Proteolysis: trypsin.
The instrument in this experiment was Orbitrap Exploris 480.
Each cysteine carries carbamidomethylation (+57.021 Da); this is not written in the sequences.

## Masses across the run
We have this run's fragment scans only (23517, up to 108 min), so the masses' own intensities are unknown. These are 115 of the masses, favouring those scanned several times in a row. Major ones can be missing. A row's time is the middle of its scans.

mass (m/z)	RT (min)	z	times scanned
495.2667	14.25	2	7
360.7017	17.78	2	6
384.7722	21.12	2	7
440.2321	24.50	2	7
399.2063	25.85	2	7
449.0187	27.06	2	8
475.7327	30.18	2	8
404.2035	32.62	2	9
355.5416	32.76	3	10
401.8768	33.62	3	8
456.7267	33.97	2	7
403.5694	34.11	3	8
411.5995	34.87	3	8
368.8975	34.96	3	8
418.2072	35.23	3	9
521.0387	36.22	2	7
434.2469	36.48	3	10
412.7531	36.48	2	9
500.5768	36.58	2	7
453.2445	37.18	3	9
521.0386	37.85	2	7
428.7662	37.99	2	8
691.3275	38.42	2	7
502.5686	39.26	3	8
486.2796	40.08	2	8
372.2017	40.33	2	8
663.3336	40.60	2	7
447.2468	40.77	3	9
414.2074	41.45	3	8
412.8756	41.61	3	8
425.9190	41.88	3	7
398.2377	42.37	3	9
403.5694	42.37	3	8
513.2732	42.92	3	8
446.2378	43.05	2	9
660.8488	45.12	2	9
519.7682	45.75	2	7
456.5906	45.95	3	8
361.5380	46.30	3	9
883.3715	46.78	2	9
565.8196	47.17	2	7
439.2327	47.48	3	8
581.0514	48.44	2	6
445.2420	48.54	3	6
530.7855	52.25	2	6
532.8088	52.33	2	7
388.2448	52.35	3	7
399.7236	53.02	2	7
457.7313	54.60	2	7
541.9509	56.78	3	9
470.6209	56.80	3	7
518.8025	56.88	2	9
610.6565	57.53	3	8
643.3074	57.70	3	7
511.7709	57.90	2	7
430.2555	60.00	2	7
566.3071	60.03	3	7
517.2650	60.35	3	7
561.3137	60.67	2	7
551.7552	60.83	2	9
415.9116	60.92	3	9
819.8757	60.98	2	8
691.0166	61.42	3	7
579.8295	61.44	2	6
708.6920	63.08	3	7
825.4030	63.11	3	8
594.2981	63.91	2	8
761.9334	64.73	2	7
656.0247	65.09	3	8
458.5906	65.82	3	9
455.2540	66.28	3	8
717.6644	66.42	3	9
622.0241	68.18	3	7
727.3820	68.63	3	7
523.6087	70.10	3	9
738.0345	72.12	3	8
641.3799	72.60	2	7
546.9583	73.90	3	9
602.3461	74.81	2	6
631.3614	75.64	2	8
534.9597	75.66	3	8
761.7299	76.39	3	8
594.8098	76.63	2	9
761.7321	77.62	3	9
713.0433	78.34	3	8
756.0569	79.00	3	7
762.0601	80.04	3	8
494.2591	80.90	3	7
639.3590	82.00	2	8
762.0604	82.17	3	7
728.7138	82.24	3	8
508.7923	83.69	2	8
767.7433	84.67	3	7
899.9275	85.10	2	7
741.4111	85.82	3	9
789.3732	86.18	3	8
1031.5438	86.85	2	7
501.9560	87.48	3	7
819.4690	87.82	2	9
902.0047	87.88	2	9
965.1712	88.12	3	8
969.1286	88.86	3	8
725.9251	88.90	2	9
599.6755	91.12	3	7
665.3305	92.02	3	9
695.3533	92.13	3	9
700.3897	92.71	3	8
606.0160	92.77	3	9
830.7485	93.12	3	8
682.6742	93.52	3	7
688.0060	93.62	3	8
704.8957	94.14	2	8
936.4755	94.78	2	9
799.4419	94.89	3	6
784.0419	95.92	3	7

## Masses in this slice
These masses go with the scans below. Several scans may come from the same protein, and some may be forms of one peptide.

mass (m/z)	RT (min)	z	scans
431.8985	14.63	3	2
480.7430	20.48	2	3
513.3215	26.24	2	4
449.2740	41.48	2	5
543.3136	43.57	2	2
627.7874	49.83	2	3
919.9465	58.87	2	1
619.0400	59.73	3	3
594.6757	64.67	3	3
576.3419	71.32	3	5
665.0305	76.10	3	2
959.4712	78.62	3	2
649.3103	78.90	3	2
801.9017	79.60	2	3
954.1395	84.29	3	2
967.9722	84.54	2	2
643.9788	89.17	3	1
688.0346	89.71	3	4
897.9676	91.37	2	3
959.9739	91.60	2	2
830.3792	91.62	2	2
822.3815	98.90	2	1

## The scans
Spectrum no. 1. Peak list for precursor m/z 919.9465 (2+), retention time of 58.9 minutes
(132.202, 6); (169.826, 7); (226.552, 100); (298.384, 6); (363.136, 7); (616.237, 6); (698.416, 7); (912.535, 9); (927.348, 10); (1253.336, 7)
Fragment matches:
- y8, 927.348
- b6, 698.416
- b8, 912.535
- y3-H2O, 363.136
Ranking: {"LVDEKILTPGDNYNTM[+15.9949]": 0.55, "none of these": 0.45}

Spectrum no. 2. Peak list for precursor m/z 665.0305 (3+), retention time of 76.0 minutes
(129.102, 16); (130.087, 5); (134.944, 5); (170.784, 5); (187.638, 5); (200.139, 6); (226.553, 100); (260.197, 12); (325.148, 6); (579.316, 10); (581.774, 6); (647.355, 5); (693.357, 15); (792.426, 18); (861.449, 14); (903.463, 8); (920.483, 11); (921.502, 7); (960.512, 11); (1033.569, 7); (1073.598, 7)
Fragment matches:
- y2, 260.197
- y5, 579.316
- y6, 693.357
- y7, 792.426
- y8, 920.483
- y9, 1033.569
- b2, 200.139
- b6, 647.355
- b8, 861.449
- b9, 960.512
- b10, 1073.598
- y1-H2O, 129.102
- y1-NH3, 130.087
- y8-NH3, 903.463
Ranking: {"AKYGVQVDVIQVNFGDIK": 0.99}

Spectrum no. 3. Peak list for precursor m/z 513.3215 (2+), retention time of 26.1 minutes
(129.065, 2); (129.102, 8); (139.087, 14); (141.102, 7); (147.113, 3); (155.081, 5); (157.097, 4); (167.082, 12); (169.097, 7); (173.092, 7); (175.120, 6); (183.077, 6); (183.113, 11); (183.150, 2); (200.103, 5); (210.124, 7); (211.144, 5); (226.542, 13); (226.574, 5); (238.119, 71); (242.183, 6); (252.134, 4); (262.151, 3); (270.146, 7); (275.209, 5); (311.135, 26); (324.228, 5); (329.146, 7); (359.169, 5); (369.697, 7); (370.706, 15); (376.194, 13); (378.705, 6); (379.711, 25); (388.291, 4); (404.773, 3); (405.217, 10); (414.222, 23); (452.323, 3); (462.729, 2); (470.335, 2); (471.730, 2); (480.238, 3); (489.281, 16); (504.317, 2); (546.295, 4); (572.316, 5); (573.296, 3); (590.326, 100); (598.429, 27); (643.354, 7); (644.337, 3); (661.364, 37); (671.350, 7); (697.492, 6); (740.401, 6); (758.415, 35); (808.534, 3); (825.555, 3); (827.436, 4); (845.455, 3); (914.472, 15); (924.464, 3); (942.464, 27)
Fragment matches:
- y1, 147.113
- y2, 275.209
- y3, 388.291
- y5, 598.429
- y6, 697.492
- y7, 825.555
- b3, 329.146
- y1-H2O, 129.102
- y7-NH3, 808.534
- y7-NH3++, 404.773
- b2-H2O, 183.077
- b3-H2O, 311.135
- a2, 173.092
- p-H2O++, 504.317
Ranking: {"EAQVPILKK": 0.85, "none of these": 0.15}

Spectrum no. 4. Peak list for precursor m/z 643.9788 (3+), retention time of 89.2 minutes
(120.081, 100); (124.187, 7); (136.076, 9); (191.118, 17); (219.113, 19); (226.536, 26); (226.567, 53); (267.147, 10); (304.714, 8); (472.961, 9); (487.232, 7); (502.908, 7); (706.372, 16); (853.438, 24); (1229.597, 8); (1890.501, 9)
Fragment matches:
- y7, 706.372
- y8, 853.438
- y12, 1229.597
- b2, 219.113
- a2, 191.118
- Imm-F, 120.081
- Imm-Y, 136.076
Ranking: {"FAFFGMGGYVFGTDKTGK": 0.60, "none of these": 0.40}

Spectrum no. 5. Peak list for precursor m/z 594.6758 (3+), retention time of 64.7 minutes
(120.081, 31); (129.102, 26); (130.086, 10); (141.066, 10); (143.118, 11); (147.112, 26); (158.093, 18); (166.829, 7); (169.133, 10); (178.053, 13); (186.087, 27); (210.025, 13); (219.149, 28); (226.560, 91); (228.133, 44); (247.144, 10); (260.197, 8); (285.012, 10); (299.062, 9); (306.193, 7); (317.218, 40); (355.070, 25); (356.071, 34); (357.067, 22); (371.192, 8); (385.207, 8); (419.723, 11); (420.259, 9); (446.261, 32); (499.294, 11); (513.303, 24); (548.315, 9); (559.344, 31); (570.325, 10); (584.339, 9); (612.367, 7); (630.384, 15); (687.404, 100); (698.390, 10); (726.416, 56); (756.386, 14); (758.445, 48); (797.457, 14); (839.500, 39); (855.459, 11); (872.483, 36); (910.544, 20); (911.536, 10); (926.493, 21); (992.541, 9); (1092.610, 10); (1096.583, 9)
Fragment matches:
- y1, 147.112
- y2, 260.197
- y3, 317.218
- y4, 446.261
- y5, 559.344
- y6, 630.384
- y7, 687.404
- y8, 758.445
- y9, 872.483
- b2, 228.133
- b5, 570.325
- b7, 726.416
- b8, 839.500
- b8++, 420.259
- b9, 910.544
- b11++, 548.315
- y1-H2O, 129.102
- y1-NH3, 130.086
- y6-H2O, 612.367
- y9-NH3, 855.459
- y10-NH3, 926.493
- b4-H2O++, 219.149
- internal AN-CO, 158.093
- internal AN, 186.087
- internal GAIE, 371.192
- internal DVGL, 385.207
Ranking: {"INVKDVGLANAGAIEGLK": 0.99}

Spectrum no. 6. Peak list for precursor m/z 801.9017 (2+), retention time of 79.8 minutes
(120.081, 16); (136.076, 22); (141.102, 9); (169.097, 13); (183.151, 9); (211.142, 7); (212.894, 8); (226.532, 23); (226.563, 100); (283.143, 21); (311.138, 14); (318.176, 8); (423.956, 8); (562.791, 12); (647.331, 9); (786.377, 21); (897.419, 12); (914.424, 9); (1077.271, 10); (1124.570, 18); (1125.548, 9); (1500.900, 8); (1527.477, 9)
Fragment matches:
- y3, 318.176
- y7, 786.377
- y8, 914.424
- y10, 1124.570
- y10++, 562.791
- b2, 311.138
- a2, 283.143
- internal PA-CO, 141.102
- internal PA, 169.097
- internal PL-CO, 183.151
- internal PL, 211.142
- Imm-F, 120.081
- Imm-Y, 136.076
Ranking: {"YFPAPLQGFTYNGK": 0.90}

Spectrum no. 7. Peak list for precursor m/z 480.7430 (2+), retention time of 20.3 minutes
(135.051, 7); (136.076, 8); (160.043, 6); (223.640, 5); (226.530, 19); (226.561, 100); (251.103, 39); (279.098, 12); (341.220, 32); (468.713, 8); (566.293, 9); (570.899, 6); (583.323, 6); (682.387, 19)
Fragment matches:
- y3, 341.220
- y5, 583.323
- y6, 682.387
- b2, 279.098
- y5-NH3, 566.293
- a2, 251.103
- Imm-Y, 136.076
Ranking: {"DYVQNPPK": 0.90}

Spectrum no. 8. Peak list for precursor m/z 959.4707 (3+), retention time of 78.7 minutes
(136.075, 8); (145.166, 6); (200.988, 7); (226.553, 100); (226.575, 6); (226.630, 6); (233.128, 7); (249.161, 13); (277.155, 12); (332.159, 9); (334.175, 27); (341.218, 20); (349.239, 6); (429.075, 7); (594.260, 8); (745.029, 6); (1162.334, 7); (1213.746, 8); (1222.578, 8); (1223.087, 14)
Fragment matches:
- y3, 341.218
- y21++, 1222.578
- b2, 277.155
- b3, 334.175
- a2, 249.161
- internal PYA, 332.159
- internal PYAFD, 594.260
- Imm-Y, 136.075
- y21++ isotope, 1223.087
Ranking: {"IYGVPYAFDGPALM[+15.9949]YNKDYVQNPPK": 0.60, "none of these": 0.40}

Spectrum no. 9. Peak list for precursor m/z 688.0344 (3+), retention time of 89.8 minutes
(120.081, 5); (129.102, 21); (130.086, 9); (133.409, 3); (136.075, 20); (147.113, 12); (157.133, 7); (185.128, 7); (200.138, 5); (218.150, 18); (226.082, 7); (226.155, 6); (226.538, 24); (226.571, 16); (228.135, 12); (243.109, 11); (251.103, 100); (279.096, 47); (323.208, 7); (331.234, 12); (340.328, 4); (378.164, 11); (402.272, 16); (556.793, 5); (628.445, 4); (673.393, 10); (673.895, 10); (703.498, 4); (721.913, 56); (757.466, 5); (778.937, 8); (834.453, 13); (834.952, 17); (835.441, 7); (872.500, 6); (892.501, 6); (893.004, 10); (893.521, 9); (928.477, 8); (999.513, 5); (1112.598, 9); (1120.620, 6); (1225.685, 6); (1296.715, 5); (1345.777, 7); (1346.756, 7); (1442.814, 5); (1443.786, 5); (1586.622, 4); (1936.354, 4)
Fragment matches:
- y1, 147.113
- y2, 218.150
- y3, 331.234
- y4, 402.272
- y6, 628.445
- y8, 872.500
- y10, 1120.620
- y12, 1345.777
- y12++, 673.393
- y13, 1442.814
- y13++, 721.913
- y14++, 778.937
- y16++, 892.501
- b2, 279.096
- b3, 378.164
- y1-H2O, 129.102
- y1-NH3, 130.086
- y2-H2O, 200.138
- y15-NH3++, 834.453
- a2, 251.103
- internal IA-CO, 157.133
- internal IA, 185.128
- internal PK, 226.155
- internal VQ, 228.135
- internal QN, 243.109
- internal PPK, 323.208
- Imm-F, 120.081
- Imm-Y, 136.075
- y12++ isotope, 673.895
- y15-NH3++ isotope, 834.952
- y16++ isotope, 893.004
Ranking: {"DYVQNPPKTFDELIALAK": 0.99}

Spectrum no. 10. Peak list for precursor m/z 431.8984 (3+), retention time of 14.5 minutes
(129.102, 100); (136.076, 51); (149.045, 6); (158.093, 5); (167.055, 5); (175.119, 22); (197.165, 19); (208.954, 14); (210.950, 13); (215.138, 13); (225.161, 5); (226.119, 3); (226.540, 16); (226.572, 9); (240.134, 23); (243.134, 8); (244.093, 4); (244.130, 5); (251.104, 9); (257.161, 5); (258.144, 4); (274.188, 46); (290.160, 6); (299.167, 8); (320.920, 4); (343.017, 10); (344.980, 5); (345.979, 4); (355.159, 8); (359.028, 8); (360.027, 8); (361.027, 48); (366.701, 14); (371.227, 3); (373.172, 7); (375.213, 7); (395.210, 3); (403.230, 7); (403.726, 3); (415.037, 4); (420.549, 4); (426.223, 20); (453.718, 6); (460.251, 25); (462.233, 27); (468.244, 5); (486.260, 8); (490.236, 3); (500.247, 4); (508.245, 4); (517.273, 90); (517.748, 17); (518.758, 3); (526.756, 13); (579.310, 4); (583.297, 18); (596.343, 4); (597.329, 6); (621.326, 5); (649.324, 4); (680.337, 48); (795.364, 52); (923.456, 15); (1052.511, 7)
Fragment matches:
- y1, 175.119
- y2, 274.188
- y3, 403.230
- y4, 460.251
- y5, 517.273
- y6, 680.337
- y7, 795.364
- y8, 923.456
- y8++, 462.233
- y9, 1052.511
- y9++, 526.756
- y10++, 583.297
- b3, 371.227
- y1-NH3, 158.093
- y2-NH3, 257.161
- y5-NH3, 500.247
- y8-NH3++, 453.718
- y9-H2O++, 517.748
- b2-NH3, 225.161
- b5-H2O, 596.343
- b5-NH3, 597.329
- b5-NH3++, 299.167
- p-NH3+++, 426.223
- internal IE-CO, 215.138
- internal EK-H2O, 240.134
- internal IE, 243.134
- internal GGE, 244.093
- internal KD, 244.130
- internal EK, 258.144
- internal EKD-H2O, 355.159
- internal EKD, 373.172
- Imm-Y, 136.076
Ranking: {"KIEKDYGGEVR": 0.99}

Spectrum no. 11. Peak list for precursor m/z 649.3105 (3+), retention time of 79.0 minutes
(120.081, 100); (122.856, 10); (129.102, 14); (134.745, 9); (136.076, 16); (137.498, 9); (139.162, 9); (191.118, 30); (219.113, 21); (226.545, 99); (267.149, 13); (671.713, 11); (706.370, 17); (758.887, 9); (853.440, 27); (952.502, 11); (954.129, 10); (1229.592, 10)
Fragment matches:
- y7, 706.370
- y8, 853.440
- y9, 952.502
- y12, 1229.592
- b2, 219.113
- y1-H2O, 129.102
- a2, 191.118
- Imm-F, 120.081
- Imm-Y, 136.076
Ranking: {"FAFFGM[+15.9949]GGYVFGTDKTGK": 0.90}

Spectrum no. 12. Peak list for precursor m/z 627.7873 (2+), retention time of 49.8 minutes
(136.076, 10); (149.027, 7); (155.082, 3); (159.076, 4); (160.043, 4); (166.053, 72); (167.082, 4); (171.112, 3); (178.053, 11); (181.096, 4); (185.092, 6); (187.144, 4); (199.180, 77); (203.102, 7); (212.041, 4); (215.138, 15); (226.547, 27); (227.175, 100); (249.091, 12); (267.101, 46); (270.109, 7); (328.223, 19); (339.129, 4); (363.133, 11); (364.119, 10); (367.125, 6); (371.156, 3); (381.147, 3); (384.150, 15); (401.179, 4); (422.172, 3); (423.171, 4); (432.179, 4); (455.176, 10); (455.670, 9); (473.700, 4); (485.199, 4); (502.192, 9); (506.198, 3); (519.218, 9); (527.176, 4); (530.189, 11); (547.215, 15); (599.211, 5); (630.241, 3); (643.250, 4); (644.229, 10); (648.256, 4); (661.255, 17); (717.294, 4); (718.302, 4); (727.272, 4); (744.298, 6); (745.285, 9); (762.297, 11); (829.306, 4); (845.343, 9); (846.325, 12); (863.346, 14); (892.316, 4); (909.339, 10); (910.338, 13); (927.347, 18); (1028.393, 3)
Fragment matches:
- y1, 166.053
- y2, 267.101
- y3, 381.147
- y8, 927.347
- y9, 1028.393
- b2, 227.175
- b3, 328.223
- y2-CH4SO, 203.102
- y2-H2O, 249.091
- y3-H2O, 363.133
- y3-NH3, 364.119
- y4-NH3, 527.176
- y8-CH4SO, 863.346
- y8-H2O, 909.339
- a2, 199.180
- internal PG, 155.082
- internal LT-CO, 187.144
- internal LT, 215.138
- internal PGD, 270.109
- internal TPGD, 371.156
- internal PGDN, 384.150
- internal PGDNY, 547.215
- internal PGDNYN, 661.255
- Imm-Y, 136.076
Ranking: {"ILTPGDNYNTM[+15.9949]": 0.99}

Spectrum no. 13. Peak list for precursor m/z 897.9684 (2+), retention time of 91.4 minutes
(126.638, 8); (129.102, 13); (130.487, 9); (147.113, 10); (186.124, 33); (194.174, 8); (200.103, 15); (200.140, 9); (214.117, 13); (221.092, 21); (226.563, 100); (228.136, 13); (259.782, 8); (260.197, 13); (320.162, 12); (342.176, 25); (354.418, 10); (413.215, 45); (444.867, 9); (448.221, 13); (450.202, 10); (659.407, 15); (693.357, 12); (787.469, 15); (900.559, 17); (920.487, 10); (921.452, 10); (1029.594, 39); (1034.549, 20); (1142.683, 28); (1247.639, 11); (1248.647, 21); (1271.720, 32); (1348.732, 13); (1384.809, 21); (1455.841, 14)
Fragment matches:
- y1, 147.113
- y2, 260.197
- y6, 693.357
- y9, 1034.549
- y11, 1248.647
- b2, 221.092
- b3, 320.162
- b4, 448.221
- y1-H2O, 129.102
Ranking: {"YGVQVDVIQ[+0.9840]VNFGDIK": 0.90}

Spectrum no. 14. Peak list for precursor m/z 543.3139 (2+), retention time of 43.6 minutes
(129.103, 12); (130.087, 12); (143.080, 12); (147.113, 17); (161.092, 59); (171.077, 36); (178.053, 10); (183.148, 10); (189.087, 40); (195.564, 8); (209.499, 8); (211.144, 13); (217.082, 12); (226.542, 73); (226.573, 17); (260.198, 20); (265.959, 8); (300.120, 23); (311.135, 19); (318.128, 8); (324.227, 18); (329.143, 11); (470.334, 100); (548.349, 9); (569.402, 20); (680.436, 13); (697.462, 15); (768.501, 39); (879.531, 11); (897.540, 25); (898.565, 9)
Fragment matches:
- y1, 147.113
- y2, 260.198
- y4, 470.334
- y5, 569.402
- y6, 697.462
- y7, 768.501
- y8, 897.540
- b2, 189.087
- b3, 318.128
- y1-H2O, 129.103
- y1-NH3, 130.087
- y6-NH3, 680.436
- y8-H2O, 879.531
- b2-H2O, 171.077
- b3-H2O, 300.120
- a2, 161.092
- internal PI-CO, 183.148
- internal PI, 211.144
- internal SE, 217.082
- internal EAQ-H2O, 311.135
- internal PIL, 324.227
- internal EAQ, 329.143
Ranking: {"TSEAQVPILK": 0.99}

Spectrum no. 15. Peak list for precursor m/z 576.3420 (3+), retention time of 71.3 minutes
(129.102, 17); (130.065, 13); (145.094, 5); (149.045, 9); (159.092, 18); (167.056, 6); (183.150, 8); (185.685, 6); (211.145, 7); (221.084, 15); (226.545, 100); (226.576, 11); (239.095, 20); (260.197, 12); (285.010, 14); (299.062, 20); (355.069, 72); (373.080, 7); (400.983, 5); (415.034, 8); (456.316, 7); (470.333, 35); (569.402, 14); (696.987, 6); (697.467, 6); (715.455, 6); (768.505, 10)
Compared with scan 14, the neutral mass is about 641.39 Da heavier. Recurring here: that scan's y2, y4, y5, y6 and y7.
Fragment matches:
- y2, 260.197
- y4, 470.333
- y5, 569.402
- y6, 697.467
- y7, 768.505
- b4, 456.316
- y1-H2O, 129.102
- Imm-W, 159.092
Ranking: {"KITIWTSEAQVPILK": 0.90}

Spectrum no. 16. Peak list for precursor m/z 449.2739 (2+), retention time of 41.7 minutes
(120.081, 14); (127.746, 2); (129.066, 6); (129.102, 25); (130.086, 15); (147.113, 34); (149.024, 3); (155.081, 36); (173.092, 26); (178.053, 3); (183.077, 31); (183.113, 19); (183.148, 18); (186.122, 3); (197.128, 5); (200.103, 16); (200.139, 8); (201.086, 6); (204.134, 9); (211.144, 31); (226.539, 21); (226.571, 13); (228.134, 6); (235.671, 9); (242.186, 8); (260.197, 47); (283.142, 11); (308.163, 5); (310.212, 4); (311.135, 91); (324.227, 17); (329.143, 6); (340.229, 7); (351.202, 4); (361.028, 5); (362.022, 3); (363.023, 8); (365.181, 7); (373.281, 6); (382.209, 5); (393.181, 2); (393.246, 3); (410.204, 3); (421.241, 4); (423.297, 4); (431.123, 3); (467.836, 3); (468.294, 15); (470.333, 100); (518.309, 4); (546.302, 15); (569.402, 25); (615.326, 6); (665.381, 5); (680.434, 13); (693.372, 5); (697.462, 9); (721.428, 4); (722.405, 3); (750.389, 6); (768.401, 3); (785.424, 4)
Against scan 3, this peptide measures about 128.10 Da lighter. Recurring here: scan 3's b3 and y1. Shifted by that mass: that scan's y3 to 260.197 (y2 here), y5 to 470.333 (y4 here), y6 to 569.402 (y5 here), y7 to 697.462 (y6 here).
Fragment matches:
- y1, 147.113
- y2, 260.197
- y3, 373.281
- y4, 470.333
- y4++, 235.671
- y5, 569.402
- y6, 697.462
- b2, 201.086
- b3, 329.143
- y1-H2O, 129.102
- y1-NH3, 130.086
- y2-H2O, 242.186
- y6-NH3, 680.434
- b2-H2O, 183.077
- b3-H2O, 311.135
- b4-H2O, 410.204
- a2, 173.092
- internal PI-CO, 183.148
- internal VP, 197.128
- internal AQ, 200.103
- internal QV-CO, 200.139
- internal PI, 211.144
- internal QV, 228.134
- internal VPI, 310.212
- internal PIL, 324.227
- internal VPIL, 423.297
Ranking: {"EAQVPILK": 0.99}

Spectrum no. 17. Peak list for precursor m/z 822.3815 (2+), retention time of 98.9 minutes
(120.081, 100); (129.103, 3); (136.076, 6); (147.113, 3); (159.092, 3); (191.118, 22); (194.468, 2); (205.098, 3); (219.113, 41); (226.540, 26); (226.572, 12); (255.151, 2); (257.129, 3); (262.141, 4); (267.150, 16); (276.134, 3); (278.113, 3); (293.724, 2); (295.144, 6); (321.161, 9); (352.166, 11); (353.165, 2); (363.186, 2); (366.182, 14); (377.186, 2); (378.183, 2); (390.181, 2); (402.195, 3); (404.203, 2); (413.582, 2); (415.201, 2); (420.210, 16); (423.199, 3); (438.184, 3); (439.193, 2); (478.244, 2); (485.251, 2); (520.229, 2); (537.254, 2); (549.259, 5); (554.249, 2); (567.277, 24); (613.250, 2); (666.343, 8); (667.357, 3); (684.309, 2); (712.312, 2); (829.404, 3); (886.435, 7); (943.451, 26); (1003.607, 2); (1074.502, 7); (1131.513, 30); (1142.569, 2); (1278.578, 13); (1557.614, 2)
Fragment matches:
- y1, 147.113
- y2, 262.141
- y3, 363.186
- y4, 420.210
- y5, 567.277
- y6, 666.343
- y7, 829.404
- y7++, 415.201
- y8, 886.435
- y9, 943.451
- y10, 1074.502
- y11, 1131.513
- y12, 1278.578
- b2, 219.113
- b3, 366.182
- y1-H2O, 129.103
- y4-H2O, 402.195
- y5-H2O, 549.259
- a2, 191.118
- internal FG, 205.098
- internal FF-CO, 267.150
- internal GGY, 278.113
- internal FF, 295.144
- internal FFG, 352.166
- internal AFFG, 423.199
- Imm-F, 120.081
- Imm-Y, 136.076
Ranking: {"FAFFGMGGYVFGTDK": 0.99}

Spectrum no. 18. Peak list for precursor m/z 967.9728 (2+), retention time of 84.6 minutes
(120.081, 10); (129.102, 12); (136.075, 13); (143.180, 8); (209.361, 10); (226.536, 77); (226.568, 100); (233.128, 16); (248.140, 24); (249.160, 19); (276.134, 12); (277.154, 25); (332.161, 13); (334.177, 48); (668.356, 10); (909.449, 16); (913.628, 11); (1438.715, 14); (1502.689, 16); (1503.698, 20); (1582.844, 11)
Fragment matches:
- y8, 909.449
- y13, 1502.689
- b2, 277.154
- b3, 334.177
- y1-H2O, 129.102
- a2, 249.160
- internal PYA, 332.161
- Imm-F, 120.081
- Imm-Y, 136.075
- y13 isotope, 1503.698
Ranking: {"IYGVPYAFDGPALM[+15.9949]YNK": 0.90}

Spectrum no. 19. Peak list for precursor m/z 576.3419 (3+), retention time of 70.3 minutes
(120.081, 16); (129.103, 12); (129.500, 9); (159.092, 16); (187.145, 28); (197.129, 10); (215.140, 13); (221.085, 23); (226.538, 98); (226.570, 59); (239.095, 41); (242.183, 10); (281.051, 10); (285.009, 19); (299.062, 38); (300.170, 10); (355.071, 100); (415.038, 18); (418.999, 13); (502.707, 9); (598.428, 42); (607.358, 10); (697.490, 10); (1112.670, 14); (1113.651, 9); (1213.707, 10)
Fragment matches:
- y5, 598.428
- y6, 697.490
- y10, 1112.670
- y11, 1213.707
- y11++, 607.358
- b2, 215.140
- y1-H2O, 129.103
- b2-H2O, 197.129
- a2, 187.145
- Imm-W, 159.092
Ranking: {"ITIWTSEAQVPILKK": 0.90}

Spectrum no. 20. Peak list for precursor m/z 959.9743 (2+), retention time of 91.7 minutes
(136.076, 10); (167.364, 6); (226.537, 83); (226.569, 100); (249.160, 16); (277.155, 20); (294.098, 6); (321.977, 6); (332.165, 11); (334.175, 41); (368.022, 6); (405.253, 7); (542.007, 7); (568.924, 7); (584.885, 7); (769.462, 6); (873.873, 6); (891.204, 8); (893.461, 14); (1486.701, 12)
Relative to scan 18, the neutral mass is about 16.00 Da lighter. Recurring here: scan 18's b2 and b3. Moved by the same mass: scan 18's y8 to 893.461, y13 to 1486.701.
Fragment matches:
- y8, 893.461
- y13, 1486.701
- b2, 277.155
- b3, 334.175
- a2, 249.160
- Imm-Y, 136.076
Ranking: {"IYGVPYAFDGPALMYNK": 0.90}

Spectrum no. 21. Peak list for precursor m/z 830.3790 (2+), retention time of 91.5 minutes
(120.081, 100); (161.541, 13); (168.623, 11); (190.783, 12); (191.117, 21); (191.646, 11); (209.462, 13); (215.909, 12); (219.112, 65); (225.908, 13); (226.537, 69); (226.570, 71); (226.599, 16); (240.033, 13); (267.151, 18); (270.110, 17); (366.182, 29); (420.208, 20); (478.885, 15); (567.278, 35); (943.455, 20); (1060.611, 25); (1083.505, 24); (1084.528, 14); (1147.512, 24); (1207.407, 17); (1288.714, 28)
Compared with scan 17, the neutral mass is about 16.00 Da heavier. Shared peaks include scan 17's b2, b3, y4, y5 and y9. Shifted by that mass: that scan's y11 to 1147.512.
Fragment matches:
- y4, 420.208
- y5, 567.278
- y9, 943.455
- y11, 1147.512
- b2, 219.112
- b3, 366.182
- y11-CH4SO, 1083.505
- a2, 191.117
- Imm-F, 120.081
Ranking: {"FAFFGM[+15.9949]GGYVFGTDK": 0.90}

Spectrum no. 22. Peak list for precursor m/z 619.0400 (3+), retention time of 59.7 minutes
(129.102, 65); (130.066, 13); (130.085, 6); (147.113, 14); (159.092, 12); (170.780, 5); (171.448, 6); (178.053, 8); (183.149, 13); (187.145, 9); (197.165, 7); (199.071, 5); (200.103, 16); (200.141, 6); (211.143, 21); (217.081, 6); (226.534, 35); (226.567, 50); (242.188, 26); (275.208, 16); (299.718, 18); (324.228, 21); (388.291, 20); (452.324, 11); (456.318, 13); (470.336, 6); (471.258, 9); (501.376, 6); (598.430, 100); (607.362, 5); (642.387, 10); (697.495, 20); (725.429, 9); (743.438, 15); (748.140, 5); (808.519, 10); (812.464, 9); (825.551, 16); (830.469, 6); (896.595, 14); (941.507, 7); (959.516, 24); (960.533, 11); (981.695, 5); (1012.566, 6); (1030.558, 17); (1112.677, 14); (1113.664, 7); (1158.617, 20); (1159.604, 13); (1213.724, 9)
Relative to scan 15, this peptide measures about 128.09 Da heavier. The peaks in common include that scan's b4. Moved by the same mass: scan 15's y2 to 388.291 (y3 here), y4 to 598.430 (y5 here), y5 to 697.495 (y6 here), y6 to 825.551 (y7 here), y7 to 896.595 (y8 here).
Fragment matches:
- y1, 147.113
- y2, 275.208
- y3, 388.291
- y4, 501.376
- y5, 598.430
- y5++, 299.718
- y6, 697.495
- y7, 825.551
- y8, 896.595
- y10, 1112.677
- y11, 1213.724
- y11++, 607.362
- b2, 242.188
- b4, 456.318
- b5, 642.387
- b6, 743.438
- b7, 830.469
- b8, 959.516
- b9, 1030.558
- b10, 1158.617
- y1-H2O, 129.102
- y1-NH3, 130.085
- y7-NH3, 808.519
- b6-H2O, 725.429
- b7-H2O, 812.464
- b8-H2O, 941.507
- b8-H2O++, 471.258
- internal PI-CO, 183.149
- internal SE-H2O, 199.071
- internal AQ, 200.103
- internal PI, 211.143
- internal SE, 217.081
- internal PIL, 324.228
- internal PILK, 452.324
- Imm-W, 159.092
Ranking: {"KITIWTSEAQVPILKK": 0.99}

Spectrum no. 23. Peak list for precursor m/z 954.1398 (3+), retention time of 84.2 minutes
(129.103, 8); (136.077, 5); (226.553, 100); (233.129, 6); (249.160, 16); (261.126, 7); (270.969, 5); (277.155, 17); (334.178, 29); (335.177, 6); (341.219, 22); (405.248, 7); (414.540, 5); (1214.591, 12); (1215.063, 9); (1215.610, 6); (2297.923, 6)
Fragment matches:
- y3, 341.219
- y21++, 1214.591
- b2, 277.155
- b3, 334.178
- y1-H2O, 129.103
- a2, 249.160
- Imm-Y, 136.077
Ranking: {"IYGVPYAFDGPALMYNKDYVQNPPK": 0.60, "none of these": 0.40}

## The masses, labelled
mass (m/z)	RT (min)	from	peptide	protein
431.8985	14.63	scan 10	KIEKDYGGEVR	Sugar ABC transporter substrate-binding protein (A0A172T1T5)
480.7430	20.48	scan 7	DYVQNPPK	Sugar ABC transporter substrate-binding protein (A0A172T1T5)
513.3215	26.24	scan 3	EAQVPILKK	Sugar ABC transporter substrate-binding protein (A0A172T1T5)
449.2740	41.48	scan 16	EAQVPILK	Sugar ABC transporter substrate-binding protein (A0A172T1T5)
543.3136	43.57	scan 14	TSEAQVPILK	Sugar ABC transporter substrate-binding protein (A0A172T1T5)
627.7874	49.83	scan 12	ILTPGDNYNTM[+15.9949]	Sugar ABC transporter substrate-binding protein (A0A172T1T5)
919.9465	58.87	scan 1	LVDEKILTPGDNYNTM[+15.9949] (uncertain)	Sugar ABC transporter substrate-binding protein (A0A172T1T5), if the peptide is right
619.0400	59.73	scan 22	KITIWTSEAQVPILKK	Sugar ABC transporter substrate-binding protein (A0A172T1T5)
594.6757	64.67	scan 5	INVKDVGLANAGAIEGLK	Sugar ABC transporter substrate-binding protein (A0A172T1T5)
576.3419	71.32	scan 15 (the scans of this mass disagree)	KITIWTSEAQVPILK	Sugar ABC transporter substrate-binding protein (A0A172T1T5)
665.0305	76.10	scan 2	AKYGVQVDVIQVNFGDIK	Sugar ABC transporter substrate-binding protein (A0A172T1T5)
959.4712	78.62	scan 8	IYGVPYAFDGPALM[+15.9949]YNKDYVQNPPK (uncertain)	a variant or close relative of Sugar ABC transporter substrate-binding protein (A0A172T1T5), if the peptide is right
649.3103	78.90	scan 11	FAFFGM[+15.9949]GGYVFGTDKTGK	Sugar ABC transporter substrate-binding protein (A0A172T1T5)
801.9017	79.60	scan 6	YFPAPLQGFTYNGK	Sugar ABC transporter substrate-binding protein (A0A172T1T5)
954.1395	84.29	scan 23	IYGVPYAFDGPALMYNKDYVQNPPK (uncertain)	a variant or close relative of Sugar ABC transporter substrate-binding protein (A0A172T1T5), if the peptide is right
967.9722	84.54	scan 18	IYGVPYAFDGPALM[+15.9949]YNK	a variant or close relative of Sugar ABC transporter substrate-binding protein (A0A172T1T5)
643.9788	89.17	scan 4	FAFFGMGGYVFGTDKTGK (uncertain)	Sugar ABC transporter substrate-binding protein (A0A172T1T5), if the peptide is right
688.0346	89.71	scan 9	DYVQNPPKTFDELIALAK	Sugar ABC transporter substrate-binding protein (A0A172T1T5)
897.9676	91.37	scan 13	YGVQVDVIQ[+0.9840]VNFGDIK	Sugar ABC transporter substrate-binding protein (A0A172T1T5)
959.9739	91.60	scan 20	IYGVPYAFDGPALMYNK	a variant or close relative of Sugar ABC transporter substrate-binding protein (A0A172T1T5)
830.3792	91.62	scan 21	FAFFGM[+15.9949]GGYVFGTDK	Sugar ABC transporter substrate-binding protein (A0A172T1T5)
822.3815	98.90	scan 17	FAFFGMGGYVFGTDK	Sugar ABC transporter substrate-binding protein (A0A172T1T5)

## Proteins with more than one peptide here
- Scans 2, 3, 5, 6, 7, 9, 10, 11, 12, 13, 14, 15, 16, 17, 18, 19, 20, 21 and 22: 17 peptides of Sugar ABC transporter substrate-binding protein (JM64_02025, A0A172T1T5, Fervidobacterium pennivorans) or of its close relatives. Scans 1, 4, 8 and 23 may belong here too.